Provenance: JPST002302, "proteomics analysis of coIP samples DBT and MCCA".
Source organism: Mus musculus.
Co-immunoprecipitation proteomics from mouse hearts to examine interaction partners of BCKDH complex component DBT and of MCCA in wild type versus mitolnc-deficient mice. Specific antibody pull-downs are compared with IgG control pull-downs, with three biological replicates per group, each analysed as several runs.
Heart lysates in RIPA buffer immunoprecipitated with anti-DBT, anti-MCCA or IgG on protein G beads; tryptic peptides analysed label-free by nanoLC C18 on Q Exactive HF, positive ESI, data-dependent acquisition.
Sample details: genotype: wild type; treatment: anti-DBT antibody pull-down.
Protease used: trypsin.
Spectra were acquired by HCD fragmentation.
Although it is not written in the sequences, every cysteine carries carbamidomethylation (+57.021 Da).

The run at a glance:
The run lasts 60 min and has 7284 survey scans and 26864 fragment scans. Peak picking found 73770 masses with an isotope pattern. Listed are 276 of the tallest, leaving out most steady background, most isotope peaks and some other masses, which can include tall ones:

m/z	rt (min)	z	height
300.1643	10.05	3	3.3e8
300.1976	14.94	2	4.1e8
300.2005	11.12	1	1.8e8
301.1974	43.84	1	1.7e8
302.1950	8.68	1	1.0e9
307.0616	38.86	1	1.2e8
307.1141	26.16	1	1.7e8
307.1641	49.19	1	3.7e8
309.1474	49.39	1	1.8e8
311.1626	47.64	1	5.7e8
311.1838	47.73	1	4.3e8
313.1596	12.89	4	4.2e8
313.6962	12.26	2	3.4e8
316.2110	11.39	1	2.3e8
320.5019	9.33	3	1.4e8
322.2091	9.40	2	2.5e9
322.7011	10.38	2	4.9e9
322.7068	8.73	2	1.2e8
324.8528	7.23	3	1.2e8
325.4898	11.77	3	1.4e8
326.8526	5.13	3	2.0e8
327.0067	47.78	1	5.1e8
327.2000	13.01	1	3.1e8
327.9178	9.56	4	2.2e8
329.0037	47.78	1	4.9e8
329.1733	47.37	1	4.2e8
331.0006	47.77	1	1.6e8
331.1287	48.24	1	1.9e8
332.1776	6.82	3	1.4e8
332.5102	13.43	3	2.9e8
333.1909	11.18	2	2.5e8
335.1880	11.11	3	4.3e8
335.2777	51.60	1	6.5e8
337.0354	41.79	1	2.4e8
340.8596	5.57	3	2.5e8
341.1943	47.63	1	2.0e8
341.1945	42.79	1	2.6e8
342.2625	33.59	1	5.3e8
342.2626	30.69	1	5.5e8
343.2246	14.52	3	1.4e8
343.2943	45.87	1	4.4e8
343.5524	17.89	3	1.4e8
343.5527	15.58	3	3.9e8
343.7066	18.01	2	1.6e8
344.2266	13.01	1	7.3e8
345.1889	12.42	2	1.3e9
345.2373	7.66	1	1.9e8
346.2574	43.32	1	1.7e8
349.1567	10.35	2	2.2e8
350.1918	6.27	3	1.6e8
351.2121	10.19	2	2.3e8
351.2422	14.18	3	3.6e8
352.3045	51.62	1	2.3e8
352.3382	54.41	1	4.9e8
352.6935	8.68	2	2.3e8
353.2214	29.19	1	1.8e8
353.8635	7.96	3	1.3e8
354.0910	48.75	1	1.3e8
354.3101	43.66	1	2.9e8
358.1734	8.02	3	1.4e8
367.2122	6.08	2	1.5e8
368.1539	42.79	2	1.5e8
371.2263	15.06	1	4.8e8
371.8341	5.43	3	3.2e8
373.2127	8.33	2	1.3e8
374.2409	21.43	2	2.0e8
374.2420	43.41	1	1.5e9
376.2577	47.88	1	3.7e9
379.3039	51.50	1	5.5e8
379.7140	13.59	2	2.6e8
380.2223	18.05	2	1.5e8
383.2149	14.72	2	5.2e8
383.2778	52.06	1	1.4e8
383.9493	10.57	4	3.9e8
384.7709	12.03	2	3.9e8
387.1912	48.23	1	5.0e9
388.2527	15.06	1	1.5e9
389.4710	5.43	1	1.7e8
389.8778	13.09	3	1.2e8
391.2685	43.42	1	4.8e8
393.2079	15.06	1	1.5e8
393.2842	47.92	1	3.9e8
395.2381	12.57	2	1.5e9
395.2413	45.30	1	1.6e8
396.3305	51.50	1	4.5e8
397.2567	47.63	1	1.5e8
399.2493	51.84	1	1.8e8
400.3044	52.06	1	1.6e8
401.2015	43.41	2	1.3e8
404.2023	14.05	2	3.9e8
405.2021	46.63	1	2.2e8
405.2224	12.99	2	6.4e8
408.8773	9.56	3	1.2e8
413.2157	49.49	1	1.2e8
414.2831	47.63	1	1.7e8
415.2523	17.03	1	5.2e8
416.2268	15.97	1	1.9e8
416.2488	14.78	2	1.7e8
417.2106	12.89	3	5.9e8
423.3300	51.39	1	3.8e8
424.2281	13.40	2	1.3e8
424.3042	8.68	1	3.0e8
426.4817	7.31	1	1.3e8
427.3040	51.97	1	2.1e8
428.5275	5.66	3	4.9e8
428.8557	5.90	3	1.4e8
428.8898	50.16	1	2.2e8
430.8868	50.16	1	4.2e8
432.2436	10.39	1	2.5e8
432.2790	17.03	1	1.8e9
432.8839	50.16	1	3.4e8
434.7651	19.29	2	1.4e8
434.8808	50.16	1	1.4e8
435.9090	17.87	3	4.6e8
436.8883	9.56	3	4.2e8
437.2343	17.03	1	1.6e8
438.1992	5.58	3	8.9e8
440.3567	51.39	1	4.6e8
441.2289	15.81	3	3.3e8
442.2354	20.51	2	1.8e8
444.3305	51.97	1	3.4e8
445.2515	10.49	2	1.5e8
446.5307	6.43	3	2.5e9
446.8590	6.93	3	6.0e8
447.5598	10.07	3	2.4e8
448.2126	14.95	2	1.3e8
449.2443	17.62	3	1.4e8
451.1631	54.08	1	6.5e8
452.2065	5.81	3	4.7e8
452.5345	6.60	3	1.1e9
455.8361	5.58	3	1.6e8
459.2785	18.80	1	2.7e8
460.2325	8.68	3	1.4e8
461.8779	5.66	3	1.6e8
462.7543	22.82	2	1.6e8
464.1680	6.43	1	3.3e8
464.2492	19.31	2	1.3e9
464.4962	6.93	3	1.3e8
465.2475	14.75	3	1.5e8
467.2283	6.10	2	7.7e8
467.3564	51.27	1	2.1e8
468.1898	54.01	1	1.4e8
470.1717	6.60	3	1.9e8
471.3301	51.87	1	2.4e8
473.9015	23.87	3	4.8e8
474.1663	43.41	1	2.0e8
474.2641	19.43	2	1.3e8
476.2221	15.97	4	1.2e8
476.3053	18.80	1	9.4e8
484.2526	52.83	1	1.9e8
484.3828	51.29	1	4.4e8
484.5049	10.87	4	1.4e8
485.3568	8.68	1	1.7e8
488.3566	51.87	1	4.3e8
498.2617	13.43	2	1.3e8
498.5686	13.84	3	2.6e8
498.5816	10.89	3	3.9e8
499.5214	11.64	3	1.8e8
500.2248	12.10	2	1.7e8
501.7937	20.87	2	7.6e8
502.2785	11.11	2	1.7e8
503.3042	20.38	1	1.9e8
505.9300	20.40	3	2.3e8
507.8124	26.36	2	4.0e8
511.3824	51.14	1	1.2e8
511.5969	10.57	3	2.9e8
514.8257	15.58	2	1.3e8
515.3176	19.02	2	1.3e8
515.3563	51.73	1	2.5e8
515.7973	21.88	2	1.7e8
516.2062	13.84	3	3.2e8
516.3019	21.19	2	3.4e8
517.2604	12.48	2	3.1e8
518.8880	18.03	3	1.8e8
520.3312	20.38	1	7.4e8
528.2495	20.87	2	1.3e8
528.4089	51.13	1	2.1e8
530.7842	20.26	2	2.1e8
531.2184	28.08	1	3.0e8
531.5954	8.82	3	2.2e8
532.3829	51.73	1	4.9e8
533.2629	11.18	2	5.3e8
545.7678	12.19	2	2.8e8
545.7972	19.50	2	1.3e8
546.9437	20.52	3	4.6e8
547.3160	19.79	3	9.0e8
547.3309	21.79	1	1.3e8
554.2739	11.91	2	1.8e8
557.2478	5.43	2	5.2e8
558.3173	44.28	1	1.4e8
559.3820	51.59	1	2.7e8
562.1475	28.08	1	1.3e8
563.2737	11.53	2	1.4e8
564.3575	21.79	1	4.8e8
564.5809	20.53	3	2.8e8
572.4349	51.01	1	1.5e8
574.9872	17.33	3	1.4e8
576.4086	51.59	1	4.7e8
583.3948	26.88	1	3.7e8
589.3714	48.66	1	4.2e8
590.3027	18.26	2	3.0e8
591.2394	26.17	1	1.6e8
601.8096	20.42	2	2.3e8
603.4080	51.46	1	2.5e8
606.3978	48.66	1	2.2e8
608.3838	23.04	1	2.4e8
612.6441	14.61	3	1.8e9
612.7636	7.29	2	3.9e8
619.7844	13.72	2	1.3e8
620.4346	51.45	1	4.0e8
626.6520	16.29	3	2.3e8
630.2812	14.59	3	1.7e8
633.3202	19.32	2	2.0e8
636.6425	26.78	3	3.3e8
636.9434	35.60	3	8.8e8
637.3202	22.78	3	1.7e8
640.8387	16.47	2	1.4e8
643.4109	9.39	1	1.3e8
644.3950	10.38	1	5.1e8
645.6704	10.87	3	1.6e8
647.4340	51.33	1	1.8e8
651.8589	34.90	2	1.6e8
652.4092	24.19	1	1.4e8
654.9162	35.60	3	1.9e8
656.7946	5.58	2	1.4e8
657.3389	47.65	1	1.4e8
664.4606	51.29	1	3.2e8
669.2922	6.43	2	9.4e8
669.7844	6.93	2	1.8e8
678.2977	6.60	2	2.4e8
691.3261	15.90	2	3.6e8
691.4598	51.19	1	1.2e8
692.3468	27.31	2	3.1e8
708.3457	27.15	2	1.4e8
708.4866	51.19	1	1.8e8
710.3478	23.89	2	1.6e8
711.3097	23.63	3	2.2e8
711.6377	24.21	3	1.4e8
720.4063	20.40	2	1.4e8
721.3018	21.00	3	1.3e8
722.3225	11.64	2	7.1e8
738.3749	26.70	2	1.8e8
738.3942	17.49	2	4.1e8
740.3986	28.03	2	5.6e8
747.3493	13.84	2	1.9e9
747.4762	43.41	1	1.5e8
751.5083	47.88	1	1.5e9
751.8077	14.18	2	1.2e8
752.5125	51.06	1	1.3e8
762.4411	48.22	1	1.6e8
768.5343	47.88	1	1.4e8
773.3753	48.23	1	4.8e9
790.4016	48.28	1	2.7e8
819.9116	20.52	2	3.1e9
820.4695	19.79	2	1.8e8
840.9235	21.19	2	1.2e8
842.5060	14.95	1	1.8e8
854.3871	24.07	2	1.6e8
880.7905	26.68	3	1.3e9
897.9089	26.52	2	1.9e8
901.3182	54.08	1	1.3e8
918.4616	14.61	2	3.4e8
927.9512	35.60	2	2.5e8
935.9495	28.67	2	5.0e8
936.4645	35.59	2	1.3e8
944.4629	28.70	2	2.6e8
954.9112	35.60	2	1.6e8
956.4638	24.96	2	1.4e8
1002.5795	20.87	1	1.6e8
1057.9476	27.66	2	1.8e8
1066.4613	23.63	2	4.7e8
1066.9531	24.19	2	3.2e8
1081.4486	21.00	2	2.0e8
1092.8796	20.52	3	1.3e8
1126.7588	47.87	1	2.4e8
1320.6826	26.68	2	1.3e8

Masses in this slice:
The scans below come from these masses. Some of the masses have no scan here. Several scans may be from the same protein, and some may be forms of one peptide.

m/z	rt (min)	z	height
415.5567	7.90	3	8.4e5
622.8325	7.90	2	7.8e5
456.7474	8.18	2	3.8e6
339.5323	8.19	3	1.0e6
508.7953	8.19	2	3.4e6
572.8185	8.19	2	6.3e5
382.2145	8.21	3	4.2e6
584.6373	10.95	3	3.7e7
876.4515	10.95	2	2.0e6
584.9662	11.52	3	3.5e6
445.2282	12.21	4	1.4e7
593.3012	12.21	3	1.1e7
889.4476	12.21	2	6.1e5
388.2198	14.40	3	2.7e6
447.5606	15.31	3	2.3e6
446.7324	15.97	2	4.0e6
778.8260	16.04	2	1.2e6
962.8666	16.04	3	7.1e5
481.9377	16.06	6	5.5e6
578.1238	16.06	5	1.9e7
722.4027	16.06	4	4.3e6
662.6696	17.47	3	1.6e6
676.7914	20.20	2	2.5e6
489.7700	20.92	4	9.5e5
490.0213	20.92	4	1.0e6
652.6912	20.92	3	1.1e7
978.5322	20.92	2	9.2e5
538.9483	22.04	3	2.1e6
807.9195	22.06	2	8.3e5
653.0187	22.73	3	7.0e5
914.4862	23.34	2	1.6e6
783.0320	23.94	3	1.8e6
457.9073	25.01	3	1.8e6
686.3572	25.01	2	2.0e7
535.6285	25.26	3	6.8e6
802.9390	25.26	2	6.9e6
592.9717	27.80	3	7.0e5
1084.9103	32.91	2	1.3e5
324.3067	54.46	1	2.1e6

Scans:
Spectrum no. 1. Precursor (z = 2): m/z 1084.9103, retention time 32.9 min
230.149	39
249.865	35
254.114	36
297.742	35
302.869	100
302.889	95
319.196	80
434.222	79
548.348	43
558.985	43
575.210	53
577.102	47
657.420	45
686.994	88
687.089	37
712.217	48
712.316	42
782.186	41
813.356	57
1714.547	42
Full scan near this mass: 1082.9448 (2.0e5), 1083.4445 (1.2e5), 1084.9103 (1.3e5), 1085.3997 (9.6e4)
Putative peptide: unidentified

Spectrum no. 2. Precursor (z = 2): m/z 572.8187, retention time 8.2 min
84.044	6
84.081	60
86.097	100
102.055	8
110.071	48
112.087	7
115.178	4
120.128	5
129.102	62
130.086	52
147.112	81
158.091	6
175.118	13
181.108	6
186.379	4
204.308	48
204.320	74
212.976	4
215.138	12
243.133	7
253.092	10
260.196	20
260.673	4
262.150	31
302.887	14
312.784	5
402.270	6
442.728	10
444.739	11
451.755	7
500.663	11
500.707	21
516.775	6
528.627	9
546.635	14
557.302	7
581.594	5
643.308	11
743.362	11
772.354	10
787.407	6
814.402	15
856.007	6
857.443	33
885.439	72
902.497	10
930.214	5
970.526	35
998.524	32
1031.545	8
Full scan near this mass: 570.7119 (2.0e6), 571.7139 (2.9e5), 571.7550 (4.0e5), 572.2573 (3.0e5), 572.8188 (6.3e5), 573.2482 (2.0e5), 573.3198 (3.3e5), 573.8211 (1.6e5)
Putative peptide: IEGTRGEAALK, 0.99
Ions assigned: Imm-E-H2O at 84.044, Imm-K-NH3 at 84.081, Imm-L/I at 86.097, Imm-E at 102.055, Imm-R-NH3 at 112.087, y1-H2O at 129.102, y1-NH3 at 130.086, y1 at 147.112, a2 at 215.138, b2 at 243.133, y2 at 260.196, y4 at 402.270, y9^2 at 451.755, b5 at 557.302, b7 at 743.362, b8 at 814.402, a9 at 857.443, b9 at 885.439, y9 at 902.497, a10 at 970.526, b10 at 998.524, y10 at 1031.545

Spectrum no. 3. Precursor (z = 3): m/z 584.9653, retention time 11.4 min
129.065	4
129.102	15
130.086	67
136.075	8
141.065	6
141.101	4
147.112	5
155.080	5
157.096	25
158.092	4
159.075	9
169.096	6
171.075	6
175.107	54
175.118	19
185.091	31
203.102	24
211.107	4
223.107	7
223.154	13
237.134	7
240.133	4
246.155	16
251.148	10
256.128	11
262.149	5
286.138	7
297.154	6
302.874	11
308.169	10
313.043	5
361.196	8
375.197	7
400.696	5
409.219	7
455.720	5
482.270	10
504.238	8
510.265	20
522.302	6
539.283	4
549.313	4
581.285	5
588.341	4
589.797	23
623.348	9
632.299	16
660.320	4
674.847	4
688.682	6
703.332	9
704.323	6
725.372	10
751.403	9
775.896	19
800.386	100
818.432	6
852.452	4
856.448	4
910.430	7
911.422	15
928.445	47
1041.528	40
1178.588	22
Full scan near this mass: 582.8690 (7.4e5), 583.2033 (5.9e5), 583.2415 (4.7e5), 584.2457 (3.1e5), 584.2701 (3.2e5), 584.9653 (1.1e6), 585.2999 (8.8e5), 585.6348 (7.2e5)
Putative peptide: TTTTAVHIQPAQEQ[Deamidated]AR, 0.99
Ions assigned: int(PA-CO) at 141.101, y1-NH3 at 158.092, int(PA) at 169.096, a2 at 175.107, y1 at 175.118, b2-H2O at 185.091, b2 at 203.102, int(HI-CO) at 223.154, int(VH) at 237.134, y2 at 246.155, int(HI) at 251.148, b3-H2O at 286.138, int(QPA) at 297.154, int(AVH) at 308.169, y3 at 375.197, y7^2 at 400.696, int(TAVH) at 409.219, y8-H2O^2 at 455.720, y4 at 504.238, y10-NH3^2 at 581.285, y10^2 at 589.797, y5 at 632.299, y12^2 at 674.847, y6 at 703.332, y13^2 at 725.372, y14^2 at 775.896, y7 at 800.386, y8-H2O at 910.430, y8-NH3 at 911.422, y8 at 928.445, y9 at 1041.528, y10 at 1178.588

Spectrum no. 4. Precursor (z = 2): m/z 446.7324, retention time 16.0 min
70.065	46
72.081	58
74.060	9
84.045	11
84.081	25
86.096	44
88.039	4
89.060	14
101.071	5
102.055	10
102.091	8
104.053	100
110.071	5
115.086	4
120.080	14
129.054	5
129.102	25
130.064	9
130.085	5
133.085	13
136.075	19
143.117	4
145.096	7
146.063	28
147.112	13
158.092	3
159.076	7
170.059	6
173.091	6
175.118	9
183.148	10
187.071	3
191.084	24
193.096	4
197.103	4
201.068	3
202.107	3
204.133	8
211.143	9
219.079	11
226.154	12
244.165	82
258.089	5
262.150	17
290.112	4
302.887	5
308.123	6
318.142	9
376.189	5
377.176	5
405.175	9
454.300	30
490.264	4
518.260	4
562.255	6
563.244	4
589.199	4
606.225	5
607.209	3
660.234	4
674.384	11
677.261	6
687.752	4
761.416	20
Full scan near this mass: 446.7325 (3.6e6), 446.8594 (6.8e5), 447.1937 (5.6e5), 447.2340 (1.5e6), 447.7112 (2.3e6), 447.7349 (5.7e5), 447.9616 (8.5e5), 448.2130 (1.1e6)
Putative peptide: MSGYPLPK, 0.98
Ions assigned: Imm-P at 70.065, Imm-K-NH3 at 84.081, Imm-L/I at 86.096, Imm-M at 104.053, y1-H2O at 129.102, y1-NH3 at 130.085, Imm-Y at 136.075, y1 at 147.112, int(PL-CO) at 183.148, a2 at 191.084, b2-H2O at 201.068, int(PL) at 211.143, b2 at 219.079, y2-H2O at 226.154, y2 at 244.165, b3-H2O at 258.089, int(SGY-H2O) at 290.112, int(SGY) at 308.123, int(GYP) at 318.142, int(SGYP) at 405.175, y4 at 454.300, y6 at 674.384, y7 at 761.416

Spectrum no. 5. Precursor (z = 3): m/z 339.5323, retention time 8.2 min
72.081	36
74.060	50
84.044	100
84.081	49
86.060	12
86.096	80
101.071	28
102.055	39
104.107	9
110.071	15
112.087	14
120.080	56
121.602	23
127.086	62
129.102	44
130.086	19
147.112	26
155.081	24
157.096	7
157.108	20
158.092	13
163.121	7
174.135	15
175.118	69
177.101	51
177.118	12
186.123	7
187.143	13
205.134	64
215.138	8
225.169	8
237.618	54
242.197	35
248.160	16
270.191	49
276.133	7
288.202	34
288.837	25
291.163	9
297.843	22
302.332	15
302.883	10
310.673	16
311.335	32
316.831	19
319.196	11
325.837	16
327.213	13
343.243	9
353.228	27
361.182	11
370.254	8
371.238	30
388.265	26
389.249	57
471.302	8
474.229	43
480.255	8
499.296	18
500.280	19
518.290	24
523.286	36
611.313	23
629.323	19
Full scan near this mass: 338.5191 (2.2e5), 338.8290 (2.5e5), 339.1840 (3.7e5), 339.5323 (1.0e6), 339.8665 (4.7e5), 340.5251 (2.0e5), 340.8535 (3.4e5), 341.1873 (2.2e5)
Putative peptide: RITQETIR, 0.99
Ions assigned: Imm-T at 74.060, Imm-E-H2O at 84.044, Imm-L/I at 86.096, Imm-Q at 101.071, Imm-E at 102.055, Imm-R-NH3 at 112.087, b2-NH3^2 at 127.086, y1-H2O at 157.108, y1-NH3 at 158.092, y1 at 175.118, b3-H2O^2 at 177.118, b3^2 at 186.123, a2 at 242.197, b2 at 270.191, y2 at 288.202, a3 at 343.243, b3-H2O at 353.228, b3 at 371.238, y3 at 389.249, a4 at 471.302, b4 at 499.296, y4-H2O at 500.280, y4 at 518.290, b5-NH3 at 611.313, y5-NH3 at 629.323

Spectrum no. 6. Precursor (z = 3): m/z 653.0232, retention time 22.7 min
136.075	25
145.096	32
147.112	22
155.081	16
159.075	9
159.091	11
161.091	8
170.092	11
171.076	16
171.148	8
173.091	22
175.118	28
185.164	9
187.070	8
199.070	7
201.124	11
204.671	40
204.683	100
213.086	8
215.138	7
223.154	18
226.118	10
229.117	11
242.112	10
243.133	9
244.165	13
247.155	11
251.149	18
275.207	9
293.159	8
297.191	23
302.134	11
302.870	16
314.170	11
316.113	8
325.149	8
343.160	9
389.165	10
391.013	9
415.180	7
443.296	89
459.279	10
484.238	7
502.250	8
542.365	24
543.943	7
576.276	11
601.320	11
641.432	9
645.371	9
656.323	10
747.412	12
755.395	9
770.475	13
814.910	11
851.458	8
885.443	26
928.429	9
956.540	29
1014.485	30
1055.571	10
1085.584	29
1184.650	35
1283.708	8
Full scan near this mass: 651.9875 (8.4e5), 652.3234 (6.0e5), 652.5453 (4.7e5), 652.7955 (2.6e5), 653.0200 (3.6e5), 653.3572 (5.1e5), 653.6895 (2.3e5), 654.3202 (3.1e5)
Putative peptide: ATSTAELVVQ[Deamidated]GEEVVPAKK, 0.90
Ions assigned: a2 at 145.096, y1 at 147.112, b2-H2O at 155.081, b2 at 173.091, b3-H2O at 242.112, y2 at 275.207, int(PAK) at 297.191, int(TAE) at 302.134, int(AEL) at 314.170, int(Q[Deamidated]GE) at 316.113, b4-H2O at 343.160, int(STAE) at 389.165, int(VQ[Deamidated]GE) at 415.180, y4 at 443.296, y5 at 542.365, y6 at 641.432, b7-H2O at 656.323, b8-H2O at 755.395, y7 at 770.475, y9 at 956.540, y10 at 1085.584, y11 at 1184.650, y12 at 1283.708

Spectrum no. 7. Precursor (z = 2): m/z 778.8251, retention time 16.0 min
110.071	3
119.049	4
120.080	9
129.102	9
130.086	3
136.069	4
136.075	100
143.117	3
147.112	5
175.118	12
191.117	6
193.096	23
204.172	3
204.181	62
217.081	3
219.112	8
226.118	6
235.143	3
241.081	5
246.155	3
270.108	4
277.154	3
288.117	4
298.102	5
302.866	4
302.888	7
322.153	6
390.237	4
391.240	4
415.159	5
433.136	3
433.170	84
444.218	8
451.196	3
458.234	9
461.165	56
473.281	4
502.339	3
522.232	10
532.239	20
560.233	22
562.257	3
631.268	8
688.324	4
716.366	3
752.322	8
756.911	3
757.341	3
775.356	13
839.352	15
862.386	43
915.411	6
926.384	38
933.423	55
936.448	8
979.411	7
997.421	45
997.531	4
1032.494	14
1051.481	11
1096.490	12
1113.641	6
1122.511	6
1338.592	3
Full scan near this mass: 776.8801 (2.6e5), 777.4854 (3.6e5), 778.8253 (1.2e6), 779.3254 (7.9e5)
Putative peptide: [Gln->pyro-Glu]-QEGYVASSTEAEM[Oxidation]R, 0.99
Ions assigned: Imm-Y at 136.075, y1 at 175.118, b2 at 241.081, a3 at 270.108, b3 at 298.102, y2 at 322.153, a4 at 433.170, y3 at 451.196, y4-CH4SO at 458.234, b4 at 461.165, y4 at 522.232, a5 at 532.239, b5 at 560.233, b6 at 631.268, y6-CH4SO at 688.324, y6 at 752.322, y7-CH4SO at 775.356, y7 at 839.352, y8-CH4SO at 862.386, y8 at 926.384, y9-CH4SO at 933.423, y9-H2O at 979.411, y9 at 997.421, y10-CH4SO at 1032.494, y10 at 1096.490

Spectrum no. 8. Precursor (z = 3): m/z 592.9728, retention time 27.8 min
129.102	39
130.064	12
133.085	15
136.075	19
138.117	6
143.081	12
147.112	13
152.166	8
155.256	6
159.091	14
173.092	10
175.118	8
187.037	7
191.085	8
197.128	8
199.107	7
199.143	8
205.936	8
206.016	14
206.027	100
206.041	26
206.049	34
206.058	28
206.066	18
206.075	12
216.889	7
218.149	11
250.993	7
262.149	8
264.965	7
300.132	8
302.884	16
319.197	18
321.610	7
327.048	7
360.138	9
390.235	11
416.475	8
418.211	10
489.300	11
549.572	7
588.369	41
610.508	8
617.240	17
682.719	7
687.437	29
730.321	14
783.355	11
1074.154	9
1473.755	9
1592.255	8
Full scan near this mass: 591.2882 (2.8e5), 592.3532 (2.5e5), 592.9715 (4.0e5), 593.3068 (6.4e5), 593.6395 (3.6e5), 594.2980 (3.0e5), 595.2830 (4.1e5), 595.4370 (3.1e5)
Putative peptide: QETEEIAASMVVVATAK, 0.99
Ions assigned: y1-H2O at 129.102, y1 at 147.112, y2 at 218.149, y3 at 319.197, int(ETE) at 360.138, y4 at 390.235, y5 at 489.300, y6 at 588.369, b5 at 617.240, y7 at 687.437, b6 at 730.321, b7-H2O at 783.355

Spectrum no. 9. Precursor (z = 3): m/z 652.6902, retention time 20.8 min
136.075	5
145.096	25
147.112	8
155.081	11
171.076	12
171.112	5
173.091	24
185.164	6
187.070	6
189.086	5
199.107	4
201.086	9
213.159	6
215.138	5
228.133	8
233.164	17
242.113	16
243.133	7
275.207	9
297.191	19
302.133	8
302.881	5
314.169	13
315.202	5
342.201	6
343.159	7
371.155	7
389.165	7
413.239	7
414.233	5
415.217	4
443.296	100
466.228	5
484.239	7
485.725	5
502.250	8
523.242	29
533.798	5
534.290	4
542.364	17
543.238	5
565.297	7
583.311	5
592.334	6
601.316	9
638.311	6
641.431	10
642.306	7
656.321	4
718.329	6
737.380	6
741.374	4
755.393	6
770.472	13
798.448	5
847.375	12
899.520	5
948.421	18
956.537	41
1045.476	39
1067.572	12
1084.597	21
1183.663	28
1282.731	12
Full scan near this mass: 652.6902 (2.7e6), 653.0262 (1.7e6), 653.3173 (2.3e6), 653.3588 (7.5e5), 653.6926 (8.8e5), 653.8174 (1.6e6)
Against scan 6, this peptide measures about 1.00 Da lighter. The peaks in common include that scan's b2, y1, y2, y4, y5, y6, y7 and y9. Shifted by that mass: scan 6's y10 to 1084.597, y11 to 1183.663, y12 to 1282.731.
Putative peptide: ATSTAELVVQGEEVVPAKK, 0.99
Ions assigned: a2 at 145.096, y1 at 147.112, b2-H2O at 155.081, int(TS-H2O) at 171.076, b2 at 173.091, int(LV-CO) at 185.164, int(GE) at 187.070, int(TS) at 189.086, int(AE) at 201.086, int(LV) at 213.159, int(EL-CO) at 215.138, int(VQ) at 228.133, b3-H2O at 242.113, int(EL) at 243.133, y2 at 275.207, int(PAK) at 297.191, int(TAE) at 302.133, int(AEL) at 314.169, int(ELV) at 342.201, b4-H2O at 343.159, int(STAE) at 389.165, int(AELV) at 413.239, int(TAEL) at 415.217, y4 at 443.296, y10-H2O^2 at 533.798, y10-NH3^2 at 534.290, y5 at 542.364, b6-H2O at 543.238, y11^2 at 592.334, y6 at 641.431, b7-H2O at 656.321, b8-H2O at 755.393, y7 at 770.472, y15^2 at 798.448, y8 at 899.520, y9 at 956.537, y10-NH3 at 1067.572, y10 at 1084.597, y11 at 1183.663, y12 at 1282.731

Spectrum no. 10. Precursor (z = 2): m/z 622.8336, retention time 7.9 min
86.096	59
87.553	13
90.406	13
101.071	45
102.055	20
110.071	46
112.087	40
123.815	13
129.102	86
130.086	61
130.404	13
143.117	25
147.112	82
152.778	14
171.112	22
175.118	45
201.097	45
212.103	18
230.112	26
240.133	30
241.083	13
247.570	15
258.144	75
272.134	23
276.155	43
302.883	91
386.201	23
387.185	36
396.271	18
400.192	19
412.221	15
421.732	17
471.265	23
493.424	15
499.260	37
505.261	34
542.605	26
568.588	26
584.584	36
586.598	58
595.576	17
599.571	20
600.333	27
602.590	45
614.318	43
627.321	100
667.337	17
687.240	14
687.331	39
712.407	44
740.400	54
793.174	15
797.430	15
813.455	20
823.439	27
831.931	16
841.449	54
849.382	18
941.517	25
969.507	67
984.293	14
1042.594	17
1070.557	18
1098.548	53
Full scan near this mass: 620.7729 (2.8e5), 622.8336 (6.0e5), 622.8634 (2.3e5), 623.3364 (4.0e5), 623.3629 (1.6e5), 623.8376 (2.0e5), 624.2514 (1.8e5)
Putative peptide: RDQVQITQEK, 0.99
Ions assigned: Imm-L/I at 86.096, Imm-Q at 101.071, Imm-E at 102.055, Imm-R-NH3 at 112.087, y1-H2O at 129.102, y1-NH3 at 130.086, y1 at 147.112, int(TQ-H2O) at 212.103, int(TQ) at 230.112, y2-H2O at 258.144, b2 at 272.134, y2 at 276.155, y3-H2O at 386.201, y3-NH3 at 387.185, b3 at 400.192, b7-H2O^2 at 412.221, a4 at 471.265, b4 at 499.260, y4 at 505.261, y5-H2O at 600.333, precursor-NH3^2 at 614.318, b5 at 627.321, a6 at 712.407, b6 at 740.400, a7 at 813.455, b7-H2O at 823.439, b7 at 841.449, a8 at 941.517, b8 at 969.507, a9 at 1070.557, b9 at 1098.548

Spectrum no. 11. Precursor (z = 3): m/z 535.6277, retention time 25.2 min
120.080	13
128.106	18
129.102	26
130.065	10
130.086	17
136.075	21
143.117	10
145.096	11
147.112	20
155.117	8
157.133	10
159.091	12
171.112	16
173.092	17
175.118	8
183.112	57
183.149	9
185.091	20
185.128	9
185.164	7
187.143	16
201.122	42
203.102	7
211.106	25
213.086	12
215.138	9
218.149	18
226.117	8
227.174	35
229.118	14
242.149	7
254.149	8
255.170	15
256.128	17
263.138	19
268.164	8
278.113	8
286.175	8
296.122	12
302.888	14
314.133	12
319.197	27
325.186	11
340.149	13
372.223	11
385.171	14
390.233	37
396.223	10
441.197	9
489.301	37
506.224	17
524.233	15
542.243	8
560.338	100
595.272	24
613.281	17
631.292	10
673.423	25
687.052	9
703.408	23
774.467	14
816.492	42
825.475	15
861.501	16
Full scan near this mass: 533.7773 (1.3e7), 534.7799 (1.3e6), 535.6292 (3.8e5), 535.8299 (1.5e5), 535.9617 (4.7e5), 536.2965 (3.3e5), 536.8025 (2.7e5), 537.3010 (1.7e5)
Putative peptide: EVETTALSTIAVATAK, 0.99
Ions assigned: y1-H2O at 129.102, y1-NH3 at 130.086, int(AV-CO) at 143.117, int(TA-CO) at 145.096, y1 at 147.112, int(AL-CO) at 157.133, int(AV) at 171.112, int(TA) at 173.092, int(TT-H2O) at 185.091, int(AL) at 185.128, int(TI-CO) at 187.143, a2 at 201.122, int(TT) at 203.102, b2-H2O at 211.106, int(TI) at 215.138, y2 at 218.149, b2 at 229.118, int(AVA) at 242.149, int(TAL-H2O) at 268.164, int(TAL) at 286.175, y3 at 319.197, b3-H2O at 340.149, y4-H2O at 372.223, y4 at 390.233, b4-H2O at 441.197, y5 at 489.301, b5-H2O at 542.243, y6 at 560.338, b6-H2O at 613.281, b6 at 631.292, y7 at 673.423, y8 at 774.467, y9 at 861.501

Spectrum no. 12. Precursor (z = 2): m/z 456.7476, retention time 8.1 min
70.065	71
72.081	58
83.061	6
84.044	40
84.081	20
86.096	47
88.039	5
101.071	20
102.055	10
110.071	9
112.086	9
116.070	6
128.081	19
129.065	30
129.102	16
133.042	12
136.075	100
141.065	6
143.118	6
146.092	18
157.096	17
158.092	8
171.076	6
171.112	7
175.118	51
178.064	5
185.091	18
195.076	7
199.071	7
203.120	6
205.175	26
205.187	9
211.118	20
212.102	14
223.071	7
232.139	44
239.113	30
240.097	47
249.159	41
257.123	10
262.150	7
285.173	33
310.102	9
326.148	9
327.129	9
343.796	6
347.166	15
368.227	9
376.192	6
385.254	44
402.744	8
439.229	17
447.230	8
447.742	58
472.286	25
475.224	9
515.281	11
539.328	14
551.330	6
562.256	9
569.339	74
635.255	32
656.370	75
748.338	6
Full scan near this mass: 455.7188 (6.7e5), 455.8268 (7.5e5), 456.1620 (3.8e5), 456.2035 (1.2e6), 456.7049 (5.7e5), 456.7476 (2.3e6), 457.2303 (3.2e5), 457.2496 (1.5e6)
Putative peptide: QQSPSPIR, 0.99
Ions assigned: Imm-P at 70.065, Imm-Q-NH3 at 84.044, Imm-L/I at 86.096, a1 at 101.071, Imm-R-NH3 at 112.086, int(SP-CO) at 157.096, y1-NH3 at 158.092, y1 at 175.118, int(SP) at 185.091, b2-H2O at 239.113, b2-NH3 at 240.097, b2 at 257.123, y5^2 at 285.173, b3-H2O at 326.148, b3-NH3 at 327.129, y3-NH3 at 368.227, y3 at 385.254, precursor-H2O^2 at 447.742, y4 at 472.286, y5-H2O at 551.330, y5 at 569.339, y6 at 656.370

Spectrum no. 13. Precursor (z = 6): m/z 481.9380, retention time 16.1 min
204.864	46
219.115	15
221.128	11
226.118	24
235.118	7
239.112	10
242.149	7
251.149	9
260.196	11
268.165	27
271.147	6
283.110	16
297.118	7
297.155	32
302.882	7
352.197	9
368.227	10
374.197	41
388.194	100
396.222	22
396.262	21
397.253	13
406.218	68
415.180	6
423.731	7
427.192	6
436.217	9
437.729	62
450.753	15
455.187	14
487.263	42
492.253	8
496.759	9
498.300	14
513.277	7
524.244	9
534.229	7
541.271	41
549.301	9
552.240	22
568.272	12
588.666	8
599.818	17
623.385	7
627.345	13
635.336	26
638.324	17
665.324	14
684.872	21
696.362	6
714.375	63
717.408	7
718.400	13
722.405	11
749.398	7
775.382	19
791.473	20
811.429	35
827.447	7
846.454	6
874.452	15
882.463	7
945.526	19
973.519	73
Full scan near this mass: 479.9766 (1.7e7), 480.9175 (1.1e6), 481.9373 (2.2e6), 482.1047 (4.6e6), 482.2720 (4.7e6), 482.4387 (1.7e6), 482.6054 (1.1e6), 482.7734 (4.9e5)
Putative peptide: RPASEPHVVPQAVKPAVIQAPSETHIK, 0.99
Ions assigned: int(PQ) at 226.118, int(PH) at 235.118, int(TH) at 239.112, int(IQ) at 242.149, int(HI) at 251.149, y2 at 260.196, int(PAV) at 268.165, y7^3 at 271.147, int(PQA) at 297.155, int(THI) at 352.197, b7^2 at 388.194, int(VPQA) at 396.222, int(AVKP) at 396.262, y3 at 397.253, y7^2 at 406.218, int(PSET) at 415.180, b8^2 at 437.729, int(SETH) at 455.187, b9^2 at 487.263, y9-H2O^2 at 496.759, y4 at 498.300, a5 at 513.277, b5-NH3 at 524.244, b5 at 541.271, int(PSETH) at 552.240, b17^3 at 588.666, b11^2 at 599.818, y5 at 627.345, b12^2 at 635.336, b6 at 638.324, int(PSETHI) at 665.324, b13^2 at 684.872, y6-H2O at 696.362, y6 at 714.375, precursor^4 at 722.405, b7 at 775.382, y7 at 811.429, a8 at 846.454, b8 at 874.452, y8 at 882.463, a9 at 945.526, b9 at 973.519

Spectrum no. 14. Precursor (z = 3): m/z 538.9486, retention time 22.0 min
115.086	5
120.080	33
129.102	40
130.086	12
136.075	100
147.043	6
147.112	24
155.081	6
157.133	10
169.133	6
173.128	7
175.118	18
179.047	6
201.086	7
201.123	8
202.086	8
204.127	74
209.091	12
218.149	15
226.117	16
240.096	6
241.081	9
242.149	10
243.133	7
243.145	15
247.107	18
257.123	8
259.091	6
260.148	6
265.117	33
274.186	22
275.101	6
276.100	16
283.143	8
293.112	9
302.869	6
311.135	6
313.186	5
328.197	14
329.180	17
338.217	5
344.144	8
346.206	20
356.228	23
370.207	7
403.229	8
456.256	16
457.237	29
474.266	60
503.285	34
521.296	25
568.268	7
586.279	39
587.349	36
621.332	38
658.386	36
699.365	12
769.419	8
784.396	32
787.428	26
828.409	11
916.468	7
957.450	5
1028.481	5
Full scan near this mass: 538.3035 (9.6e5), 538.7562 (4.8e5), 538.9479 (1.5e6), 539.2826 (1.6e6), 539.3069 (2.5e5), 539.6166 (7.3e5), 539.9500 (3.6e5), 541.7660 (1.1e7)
Putative peptide: NKLN[Deamidated]DLEEALQQAK, 0.98
Ions assigned: y1-H2O at 129.102, y1-NH3 at 130.086, y1 at 147.112, y2-NH3 at 201.123, y2 at 218.149, b2-NH3 at 226.117, b2 at 243.145, int(ALQ) at 313.186, y3-H2O at 328.197, y3-NH3 at 329.180, b3-H2O at 338.217, int(LN[Deamidated]D) at 344.144, y3 at 346.206, b3 at 356.228, int(LQQ) at 370.207, y4-H2O at 456.256, y4-NH3 at 457.237, y4 at 474.266, b5-H2O at 568.268, b5 at 586.279, y5 at 587.349, y6 at 658.386, b6 at 699.365, y7-H2O at 769.419, y7 at 787.428, b7 at 828.409, y8 at 916.468, b8 at 957.450, b9 at 1028.481

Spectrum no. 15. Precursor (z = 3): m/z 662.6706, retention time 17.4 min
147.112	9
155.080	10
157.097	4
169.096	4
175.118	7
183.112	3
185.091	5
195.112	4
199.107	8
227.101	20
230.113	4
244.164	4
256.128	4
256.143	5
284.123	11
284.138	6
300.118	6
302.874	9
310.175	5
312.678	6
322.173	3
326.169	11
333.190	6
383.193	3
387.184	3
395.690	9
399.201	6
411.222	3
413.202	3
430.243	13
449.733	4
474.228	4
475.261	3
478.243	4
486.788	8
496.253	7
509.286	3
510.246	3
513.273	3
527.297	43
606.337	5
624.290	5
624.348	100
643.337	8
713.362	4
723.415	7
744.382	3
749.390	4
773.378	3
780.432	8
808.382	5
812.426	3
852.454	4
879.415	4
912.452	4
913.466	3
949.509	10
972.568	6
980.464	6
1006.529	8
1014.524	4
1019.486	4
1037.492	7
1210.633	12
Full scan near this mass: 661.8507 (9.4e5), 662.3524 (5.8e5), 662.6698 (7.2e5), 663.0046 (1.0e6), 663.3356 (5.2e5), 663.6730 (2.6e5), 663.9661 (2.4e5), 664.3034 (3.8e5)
Putative peptide: KTQTTTM[Oxidation]ATGPEVPPPWK, 0.99
Ions assigned: y1 at 147.112, int(GP) at 155.080, int(PP) at 195.112, int(PE-CO) at 199.107, int(PE) at 227.101, int(TQ) at 230.113, int(TGP) at 256.128, int(PW-CO) at 256.143, int(GPE) at 284.123, int(PW) at 284.138, y5^2 at 312.678, b6-H2O^2 at 322.173, int(PEV) at 326.169, y2 at 333.190, int(GPEV) at 383.193, b7-H2O^2 at 395.690, y3 at 430.243, y8^2 at 475.261, int(PPPW) at 478.243, y4-H2O at 509.286, b10-H2O^2 at 510.246, y4 at 527.297, y5 at 624.348, b6-H2O at 643.337, y6 at 723.415, b7-CH4SO at 744.382, b7 at 808.382, y7 at 852.454, b8 at 879.415, y8 at 949.509, b9 at 980.464, y9 at 1006.529, b10-H2O at 1019.486, b10 at 1037.492

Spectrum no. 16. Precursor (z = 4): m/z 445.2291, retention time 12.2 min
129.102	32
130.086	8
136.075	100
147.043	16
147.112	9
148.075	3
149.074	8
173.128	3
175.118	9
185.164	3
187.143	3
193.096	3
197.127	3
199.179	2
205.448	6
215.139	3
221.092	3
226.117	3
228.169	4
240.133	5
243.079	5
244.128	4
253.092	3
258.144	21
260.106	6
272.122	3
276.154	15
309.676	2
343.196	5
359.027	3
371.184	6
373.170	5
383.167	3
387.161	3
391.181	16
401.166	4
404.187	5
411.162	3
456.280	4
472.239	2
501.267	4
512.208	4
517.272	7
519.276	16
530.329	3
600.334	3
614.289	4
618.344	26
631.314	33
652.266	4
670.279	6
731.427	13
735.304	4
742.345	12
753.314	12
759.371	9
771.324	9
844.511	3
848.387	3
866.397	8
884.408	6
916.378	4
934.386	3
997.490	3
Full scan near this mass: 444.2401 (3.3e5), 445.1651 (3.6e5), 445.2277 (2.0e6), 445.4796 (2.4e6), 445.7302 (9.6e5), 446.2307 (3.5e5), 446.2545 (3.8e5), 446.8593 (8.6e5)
Putative peptide: YGTDHTSATLIVKDEK, 0.99
Ions assigned: y1-H2O at 129.102, y1-NH3 at 130.086, Imm-Y at 136.075, y1 at 147.112, int(TL-CO) at 187.143, a2 at 193.096, int(TL-H2O) at 197.127, int(TL) at 215.139, b2 at 221.092, int(VK) at 228.169, int(KD) at 244.128, int(DH) at 253.092, y2-H2O at 258.144, y2 at 276.154, y5^2 at 309.676, int(VKD) at 343.196, y3-H2O at 373.170, y3 at 391.181, int(GTDH) at 411.162, int(IVKD) at 456.280, int(VKDE) at 472.239, y4-H2O at 501.267, y4 at 519.276, y5-H2O at 600.334, y5 at 618.344, y6 at 731.427, y7 at 844.511, b9-H2O at 916.378, b9 at 934.386

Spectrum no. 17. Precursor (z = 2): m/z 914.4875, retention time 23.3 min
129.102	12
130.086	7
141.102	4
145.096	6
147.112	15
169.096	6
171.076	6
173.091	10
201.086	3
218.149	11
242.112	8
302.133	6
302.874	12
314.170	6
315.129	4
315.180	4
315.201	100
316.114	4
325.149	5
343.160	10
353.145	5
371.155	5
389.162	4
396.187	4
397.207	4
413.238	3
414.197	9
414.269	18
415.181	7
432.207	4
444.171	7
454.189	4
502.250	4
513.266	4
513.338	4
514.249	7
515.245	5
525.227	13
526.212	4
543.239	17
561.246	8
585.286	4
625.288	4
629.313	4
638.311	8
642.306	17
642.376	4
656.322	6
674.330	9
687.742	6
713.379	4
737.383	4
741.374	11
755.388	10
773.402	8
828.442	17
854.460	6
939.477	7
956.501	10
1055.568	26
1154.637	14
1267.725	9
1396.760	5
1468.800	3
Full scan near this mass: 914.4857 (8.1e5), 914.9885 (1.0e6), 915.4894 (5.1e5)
Compared with scan 9, the neutral mass is about 128.09 Da lighter. Recurring here: scan 9's b2 and y1. Shifted by that mass: scan 9's y4 to 315.201 (y3 here), y5 to 414.269 (y4 here), y6 to 513.338 (y5 here), y7 to 642.376 (y6 here), y9 to 828.442 (y8 here).
Putative peptide: ATSTAELVVQGEEVVPAK, 0.99
Ions assigned: y1-H2O at 129.102, y1-NH3 at 130.086, int(PA-CO) at 141.102, a2 at 145.096, y1 at 147.112, int(PA) at 169.096, b2 at 173.091, int(AE) at 201.086, y2 at 218.149, b3-H2O at 242.112, int(TAE) at 302.133, int(AEL) at 314.170, int(QGE) at 315.129, y3 at 315.201, int(GEE) at 316.114, b4-H2O at 343.160, int(STAE) at 389.162, int(AELV) at 413.238, b5-H2O at 414.197, y4 at 414.269, int(GEEV) at 415.181, b5 at 432.207, int(QGEE) at 444.171, y5 at 513.338, b6-H2O at 543.239, b6 at 561.246, y6 at 642.376, b7-H2O at 656.322, b7 at 674.330, b8-H2O at 755.388, b8 at 773.402, y8 at 828.442, b9-H2O at 854.460, y9-NH3 at 939.477, y9 at 956.501, y10 at 1055.568, y11 at 1154.637, y12 at 1267.725, y13 at 1396.760

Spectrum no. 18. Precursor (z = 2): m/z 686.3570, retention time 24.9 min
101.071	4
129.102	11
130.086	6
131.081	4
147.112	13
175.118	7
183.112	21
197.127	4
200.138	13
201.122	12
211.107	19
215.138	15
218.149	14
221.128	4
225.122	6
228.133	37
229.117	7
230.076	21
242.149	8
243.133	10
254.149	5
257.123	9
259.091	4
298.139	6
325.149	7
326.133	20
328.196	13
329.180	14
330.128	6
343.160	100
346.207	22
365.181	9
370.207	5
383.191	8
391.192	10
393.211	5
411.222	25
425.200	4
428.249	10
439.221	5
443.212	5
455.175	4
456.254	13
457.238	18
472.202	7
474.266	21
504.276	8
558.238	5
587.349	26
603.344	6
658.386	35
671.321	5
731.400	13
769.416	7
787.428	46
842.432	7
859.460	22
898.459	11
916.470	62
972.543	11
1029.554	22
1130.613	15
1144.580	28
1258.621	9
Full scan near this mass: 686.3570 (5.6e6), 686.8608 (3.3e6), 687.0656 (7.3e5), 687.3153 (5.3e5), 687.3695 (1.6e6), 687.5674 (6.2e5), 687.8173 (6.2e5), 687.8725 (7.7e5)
Relative to scan 14, this peptide measures about 243.12 Da lighter. Shared peaks include scan 14's y1, y2, y3, y4, y5, y6, y7 and y8. Moved by the same mass: scan 14's b5 to 343.160 (b3 here).
Putative peptide: LNDLEEALQQAK, 0.99
Ions assigned: Imm-Q at 101.071, y1-H2O at 129.102, y1-NH3 at 130.086, y1 at 147.112, a2 at 200.138, y2-NH3 at 201.122, b2-NH3 at 211.107, y2 at 218.149, b2 at 228.133, int(DL) at 229.117, int(ND) at 230.076, int(LQ) at 242.149, int(QQ) at 257.123, int(EE) at 259.091, b3-H2O at 325.149, b3-NH3 at 326.133, y3-H2O at 328.196, y3-NH3 at 329.180, int(EEA) at 330.128, b3 at 343.160, y3 at 346.207, int(LQQ) at 370.207, b4-NH3 at 439.221, int(LEEA) at 443.212, y4-H2O at 456.254, y4-NH3 at 457.238, int(NDLE) at 472.202, y4 at 474.266, y5 at 587.349, y6 at 658.386, y7-H2O at 769.416, y7 at 787.428, y8 at 916.470, y9 at 1029.554, y10 at 1144.580, y11 at 1258.621
Probable second peptide in the scan: ELGTIQQVISER, 2+, precursor 686.88. Ions: y1 at 175.118, b2 at 243.133, y3 at 391.192, y4 at 504.276, y5 at 603.344, y6 at 731.400, y7 at 859.460, y8 at 972.543, y10 at 1130.613

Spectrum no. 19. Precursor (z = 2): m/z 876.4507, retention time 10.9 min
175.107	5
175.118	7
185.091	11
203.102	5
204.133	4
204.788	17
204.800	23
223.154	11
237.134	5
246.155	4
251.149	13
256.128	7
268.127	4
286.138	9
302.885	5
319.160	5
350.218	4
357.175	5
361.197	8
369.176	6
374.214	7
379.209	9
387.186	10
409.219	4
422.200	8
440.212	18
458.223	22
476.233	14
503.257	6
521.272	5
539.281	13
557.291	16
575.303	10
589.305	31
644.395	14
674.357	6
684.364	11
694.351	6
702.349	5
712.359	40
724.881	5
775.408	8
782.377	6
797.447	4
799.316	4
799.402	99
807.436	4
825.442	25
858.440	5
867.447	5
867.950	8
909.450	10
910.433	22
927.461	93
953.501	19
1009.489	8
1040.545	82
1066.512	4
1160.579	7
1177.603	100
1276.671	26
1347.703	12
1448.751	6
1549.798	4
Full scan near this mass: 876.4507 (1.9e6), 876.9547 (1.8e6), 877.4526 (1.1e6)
Against scan 3, this peptide measures about 0.99 Da lighter. The peaks in common include that scan's b2, y1 and y2. Shifted by that mass: scan 3's y3 to 374.214, y4 to 503.257, y6 to 702.349, y7 to 799.402, y8 to 927.461.
Putative peptide: TTTTAVHIQPAQEQAR, 0.99
Ions assigned: a2 at 175.107, y1 at 175.118, b2-H2O at 185.091, b2 at 203.102, int(HI-CO) at 223.154, int(VH) at 237.134, y2 at 246.155, int(HI) at 251.149, b3-H2O at 286.138, int(VHI) at 350.218, y3 at 374.214, int(HIQ) at 379.209, b4-H2O at 387.186, int(TAVH) at 409.219, b5-H2O at 458.223, b5 at 476.233, y4 at 503.257, b6-H2O at 557.291, b6 at 575.303, y10^2 at 589.305, y12^2 at 674.357, a7 at 684.364, b7-H2O at 694.351, y6 at 702.349, b7 at 712.359, y13^2 at 724.881, y14^2 at 775.408, y7-NH3 at 782.377, a8 at 797.447, y7 at 799.402, b8-H2O at 807.436, b8 at 825.442, precursor-H2O^2 at 867.447, precursor-H2O^2 isotope at 867.950, y8-H2O at 909.450, y8-NH3 at 910.433, y8 at 927.461, b9 at 953.501, y9 at 1040.545, y10-NH3 at 1160.579, y10 at 1177.603, y11 at 1276.671, y12 at 1347.703, y13 at 1448.751, y14 at 1549.798

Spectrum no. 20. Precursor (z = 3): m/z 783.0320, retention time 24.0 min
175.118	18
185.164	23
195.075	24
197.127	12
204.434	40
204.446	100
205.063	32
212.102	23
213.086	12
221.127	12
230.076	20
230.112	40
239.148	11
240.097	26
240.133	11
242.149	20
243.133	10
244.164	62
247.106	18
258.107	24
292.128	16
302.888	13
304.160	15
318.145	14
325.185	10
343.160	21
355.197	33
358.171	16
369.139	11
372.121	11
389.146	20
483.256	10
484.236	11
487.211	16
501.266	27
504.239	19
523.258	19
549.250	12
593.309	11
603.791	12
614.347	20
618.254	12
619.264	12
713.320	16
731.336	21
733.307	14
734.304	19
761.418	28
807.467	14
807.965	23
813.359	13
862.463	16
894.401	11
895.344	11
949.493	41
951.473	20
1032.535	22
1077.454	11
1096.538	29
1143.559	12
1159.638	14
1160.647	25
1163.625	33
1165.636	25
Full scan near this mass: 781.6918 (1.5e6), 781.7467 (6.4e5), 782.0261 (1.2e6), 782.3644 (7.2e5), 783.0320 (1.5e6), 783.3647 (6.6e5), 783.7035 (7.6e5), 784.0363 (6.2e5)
Putative peptide: TQQEMLYQTQM[Oxidation]STFIQEPK, 0.99
Ions assigned: b2-H2O at 212.102, b2-NH3 at 213.086, b2 at 230.112, y2 at 244.164, y3-H2O at 355.197, b3 at 358.171, int(QEM) at 389.146, y4-H2O at 483.256, y4-NH3 at 484.236, b4 at 487.211, y4 at 501.266, y10-H2O^2 at 603.791, y5 at 614.347, b5 at 618.254, b6-H2O at 713.320, b6 at 731.336, y6 at 761.418, y7 at 862.463, b7 at 894.401, y8 at 949.493, y9-CH4SO at 1032.535, y9 at 1096.538

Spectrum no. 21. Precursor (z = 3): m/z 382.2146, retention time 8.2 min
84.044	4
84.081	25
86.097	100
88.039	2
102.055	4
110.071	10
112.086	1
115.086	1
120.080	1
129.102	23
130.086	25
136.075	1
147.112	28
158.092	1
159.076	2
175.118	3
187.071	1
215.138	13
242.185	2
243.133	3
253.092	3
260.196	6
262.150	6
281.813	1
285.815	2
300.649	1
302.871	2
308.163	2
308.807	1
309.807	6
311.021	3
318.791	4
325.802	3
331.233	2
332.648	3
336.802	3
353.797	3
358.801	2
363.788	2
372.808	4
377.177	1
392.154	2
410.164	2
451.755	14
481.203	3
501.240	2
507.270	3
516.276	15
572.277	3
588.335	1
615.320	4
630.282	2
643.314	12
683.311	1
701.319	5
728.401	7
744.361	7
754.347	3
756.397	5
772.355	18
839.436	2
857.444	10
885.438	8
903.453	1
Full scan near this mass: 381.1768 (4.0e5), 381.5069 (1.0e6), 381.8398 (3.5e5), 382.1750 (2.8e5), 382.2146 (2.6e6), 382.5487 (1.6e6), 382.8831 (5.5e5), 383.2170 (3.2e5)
The same neutral mass as scan 2, in a different charge state and at about the same time. The peaks in common include scan 2's b2, b9, y1, y2 and y9^2.
Putative peptide: IEGTRGEAALK, 0.99
Ions assigned: Imm-E-H2O at 84.044, Imm-K-NH3 at 84.081, Imm-L/I at 86.097, Imm-E at 102.055, Imm-R-NH3 at 112.086, y1-H2O at 129.102, y1-NH3 at 130.086, y1 at 147.112, int(GT) at 159.076, int(EG) at 187.071, a2 at 215.138, y2-H2O at 242.185, b2 at 243.133, y2 at 260.196, y3 at 331.233, y9^2 at 451.755, y10-H2O^2 at 507.270, y10^2 at 516.276, y6 at 588.335, a9 at 857.444, b9 at 885.438

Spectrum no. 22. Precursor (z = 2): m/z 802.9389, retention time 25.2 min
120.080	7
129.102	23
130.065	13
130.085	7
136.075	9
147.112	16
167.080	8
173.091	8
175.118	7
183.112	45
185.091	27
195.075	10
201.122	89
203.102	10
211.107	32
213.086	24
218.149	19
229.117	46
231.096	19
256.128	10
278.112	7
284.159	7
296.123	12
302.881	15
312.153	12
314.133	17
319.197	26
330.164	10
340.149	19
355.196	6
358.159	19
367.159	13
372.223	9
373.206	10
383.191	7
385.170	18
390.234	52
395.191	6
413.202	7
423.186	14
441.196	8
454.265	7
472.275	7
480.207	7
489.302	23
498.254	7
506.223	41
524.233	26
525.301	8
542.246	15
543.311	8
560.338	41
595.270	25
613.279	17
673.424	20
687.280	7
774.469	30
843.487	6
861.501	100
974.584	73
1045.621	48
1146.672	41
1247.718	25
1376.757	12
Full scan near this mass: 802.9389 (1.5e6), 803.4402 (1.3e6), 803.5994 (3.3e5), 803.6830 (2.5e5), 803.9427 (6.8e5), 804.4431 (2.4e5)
Same neutral mass as scan 11, in a different charge state and at about the same time. Shared peaks include scan 11's y2, y3, y4, y5, y6, y7, y8 and y9.
Putative peptide: EVETTALSTIAVATAK, 0.99
Ions assigned: y1-H2O at 129.102, y1-NH3 at 130.085, y1 at 147.112, int(TA) at 173.091, int(TT-H2O) at 185.091, a2 at 201.122, int(TT) at 203.102, b2-H2O at 211.107, int(ET-H2O) at 213.086, y2 at 218.149, b2 at 229.117, int(ET) at 231.096, y3 at 319.197, a3 at 330.164, b3-H2O at 340.149, b3 at 358.159, y4-H2O at 372.223, y4-NH3 at 373.206, y4 at 390.234, b4-H2O at 441.196, y5-NH3 at 472.275, y5 at 489.302, b5-H2O at 542.246, y6-NH3 at 543.311, y6 at 560.338, b6-H2O at 613.279, y7 at 673.424, y8 at 774.469, y9-H2O at 843.487, y9 at 861.501, y10 at 974.584, y11 at 1045.621, y12 at 1146.672, y13 at 1247.718, y14 at 1376.757

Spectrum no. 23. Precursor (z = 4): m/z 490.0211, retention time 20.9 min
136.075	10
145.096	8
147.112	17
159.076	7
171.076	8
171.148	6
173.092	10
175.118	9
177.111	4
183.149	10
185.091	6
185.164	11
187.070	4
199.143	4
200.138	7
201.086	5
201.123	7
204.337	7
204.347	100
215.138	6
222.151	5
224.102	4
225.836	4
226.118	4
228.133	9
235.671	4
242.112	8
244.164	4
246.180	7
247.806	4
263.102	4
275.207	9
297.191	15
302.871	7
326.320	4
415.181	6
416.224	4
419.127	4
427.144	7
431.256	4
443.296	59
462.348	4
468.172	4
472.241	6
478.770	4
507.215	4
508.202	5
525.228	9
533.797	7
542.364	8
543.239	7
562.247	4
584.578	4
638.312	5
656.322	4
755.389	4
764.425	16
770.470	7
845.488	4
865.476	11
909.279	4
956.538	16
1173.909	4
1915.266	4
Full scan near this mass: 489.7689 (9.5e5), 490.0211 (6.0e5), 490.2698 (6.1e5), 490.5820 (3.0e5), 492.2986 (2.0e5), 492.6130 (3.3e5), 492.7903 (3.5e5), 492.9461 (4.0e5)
Putative peptide: ATSTAELVVQGEEVVPAKK isolated at M+1, 0.90
Ions assigned: a2 at 145.096, y1 at 147.112, b2 at 173.092, y4^2 at 222.151, b3-H2O at 242.112, y2 at 275.207, int(PAK) at 297.191, int(GEEV) at 415.181, y4 at 443.296, y9^2 at 478.770, y10-H2O^2 at 533.797, y5 at 542.364, b6-H2O at 543.239, b7-H2O at 656.322, b8-H2O at 755.389, y7 at 770.470, y9 at 956.538

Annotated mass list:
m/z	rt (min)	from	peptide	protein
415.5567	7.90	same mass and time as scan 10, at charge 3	RDQVQITQEK	Ttn
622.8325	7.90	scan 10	RDQVQITQEK	Ttn
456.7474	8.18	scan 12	QQSPSPIR	Ttn
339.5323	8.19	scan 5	RITQETIR	Ttn
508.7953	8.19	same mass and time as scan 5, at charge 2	RITQETIR	Ttn
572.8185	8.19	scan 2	IEGTRGEAALK	Ttn
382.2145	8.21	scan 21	IEGTRGEAALK	Ttn
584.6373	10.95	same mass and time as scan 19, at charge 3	TTTTAVHIQPAQEQAR	Ttn
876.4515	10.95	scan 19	TTTTAVHIQPAQEQAR	Ttn
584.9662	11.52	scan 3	TTTTAVHIQPAQEQ[Deamidated]AR	Ttn
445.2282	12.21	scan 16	YGTDHTSATLIVKDEK	Ttn
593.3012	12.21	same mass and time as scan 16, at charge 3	YGTDHTSATLIVKDEK	Ttn
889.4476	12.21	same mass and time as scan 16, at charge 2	YGTDHTSATLIVKDEK	Ttn
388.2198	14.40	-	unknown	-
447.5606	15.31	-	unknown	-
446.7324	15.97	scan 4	MSGYPLPK	Ttn
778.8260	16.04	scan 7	[Gln->pyro-Glu]-QEGYVASSTEAEM[Oxidation]R	Ttn
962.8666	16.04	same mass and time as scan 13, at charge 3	RPASEPHVVPQAVKPAVIQAPSETHIK	Ttn
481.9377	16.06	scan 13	RPASEPHVVPQAVKPAVIQAPSETHIK	Ttn
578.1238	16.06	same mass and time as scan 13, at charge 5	RPASEPHVVPQAVKPAVIQAPSETHIK	Ttn
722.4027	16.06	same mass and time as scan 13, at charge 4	RPASEPHVVPQAVKPAVIQAPSETHIK	Ttn
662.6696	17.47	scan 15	KTQTTTM[Oxidation]ATGPEVPPPWK	Ttn
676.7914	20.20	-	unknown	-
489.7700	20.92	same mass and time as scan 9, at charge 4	ATSTAELVVQGEEVVPAKK	Ttn
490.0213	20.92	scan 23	ATSTAELVVQGEEVVPAKK isolated at M+1	Ttn
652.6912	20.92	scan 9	ATSTAELVVQGEEVVPAKK	Ttn
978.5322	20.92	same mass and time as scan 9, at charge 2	ATSTAELVVQGEEVVPAKK	Ttn
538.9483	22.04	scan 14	NKLN[Deamidated]DLEEALQQAK	KRT2 of Homo sapiens (or a close relative), a contaminant
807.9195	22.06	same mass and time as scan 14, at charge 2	NKLN[Deamidated]DLEEALQQAK	KRT2 of Homo sapiens (or a close relative), a contaminant
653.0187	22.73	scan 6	ATSTAELVVQ[Deamidated]GEEVVPAKK	Ttn
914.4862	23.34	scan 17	ATSTAELVVQGEEVVPAK	Ttn
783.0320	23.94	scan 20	TQQEMLYQTQM[Oxidation]STFIQEPK	Ttn
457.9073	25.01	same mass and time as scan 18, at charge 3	LNDLEEALQQAK	KRT2 of Homo sapiens (or a close relative), a contaminant
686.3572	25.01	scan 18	LNDLEEALQQAK	KRT2 of Homo sapiens (or a close relative), a contaminant
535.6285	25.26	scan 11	EVETTALSTIAVATAK	Ttn
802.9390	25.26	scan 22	EVETTALSTIAVATAK	Ttn
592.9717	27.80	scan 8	QETEEIAASMVVVATAK	Ttn
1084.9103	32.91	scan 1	unknown	-
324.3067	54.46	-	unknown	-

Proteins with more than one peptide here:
- Scans 2, 3, 4, 5, 6, 7, 8, 9, 10, 11, 12, 13, 15, 16, 17, 19, 20, 21, 22 and 23: 15 peptides of Titin (Ttn, A2ASS6). These scans cover residues 185-203, 279-286, 328-359, 452-467, 550-574, 638-647, 651-666, 753-779, 1185-1203, 1316-1323, 1612-1622 and 1789-1804 of its 35213 residues.
- Scans 14 and 18: 2 peptides of Keratin, type II cytoskeletal 2 epidermal (KRT2, P35908, Homo sapiens), a common contaminant. These scans cover residues 440-453 of its 639 residues.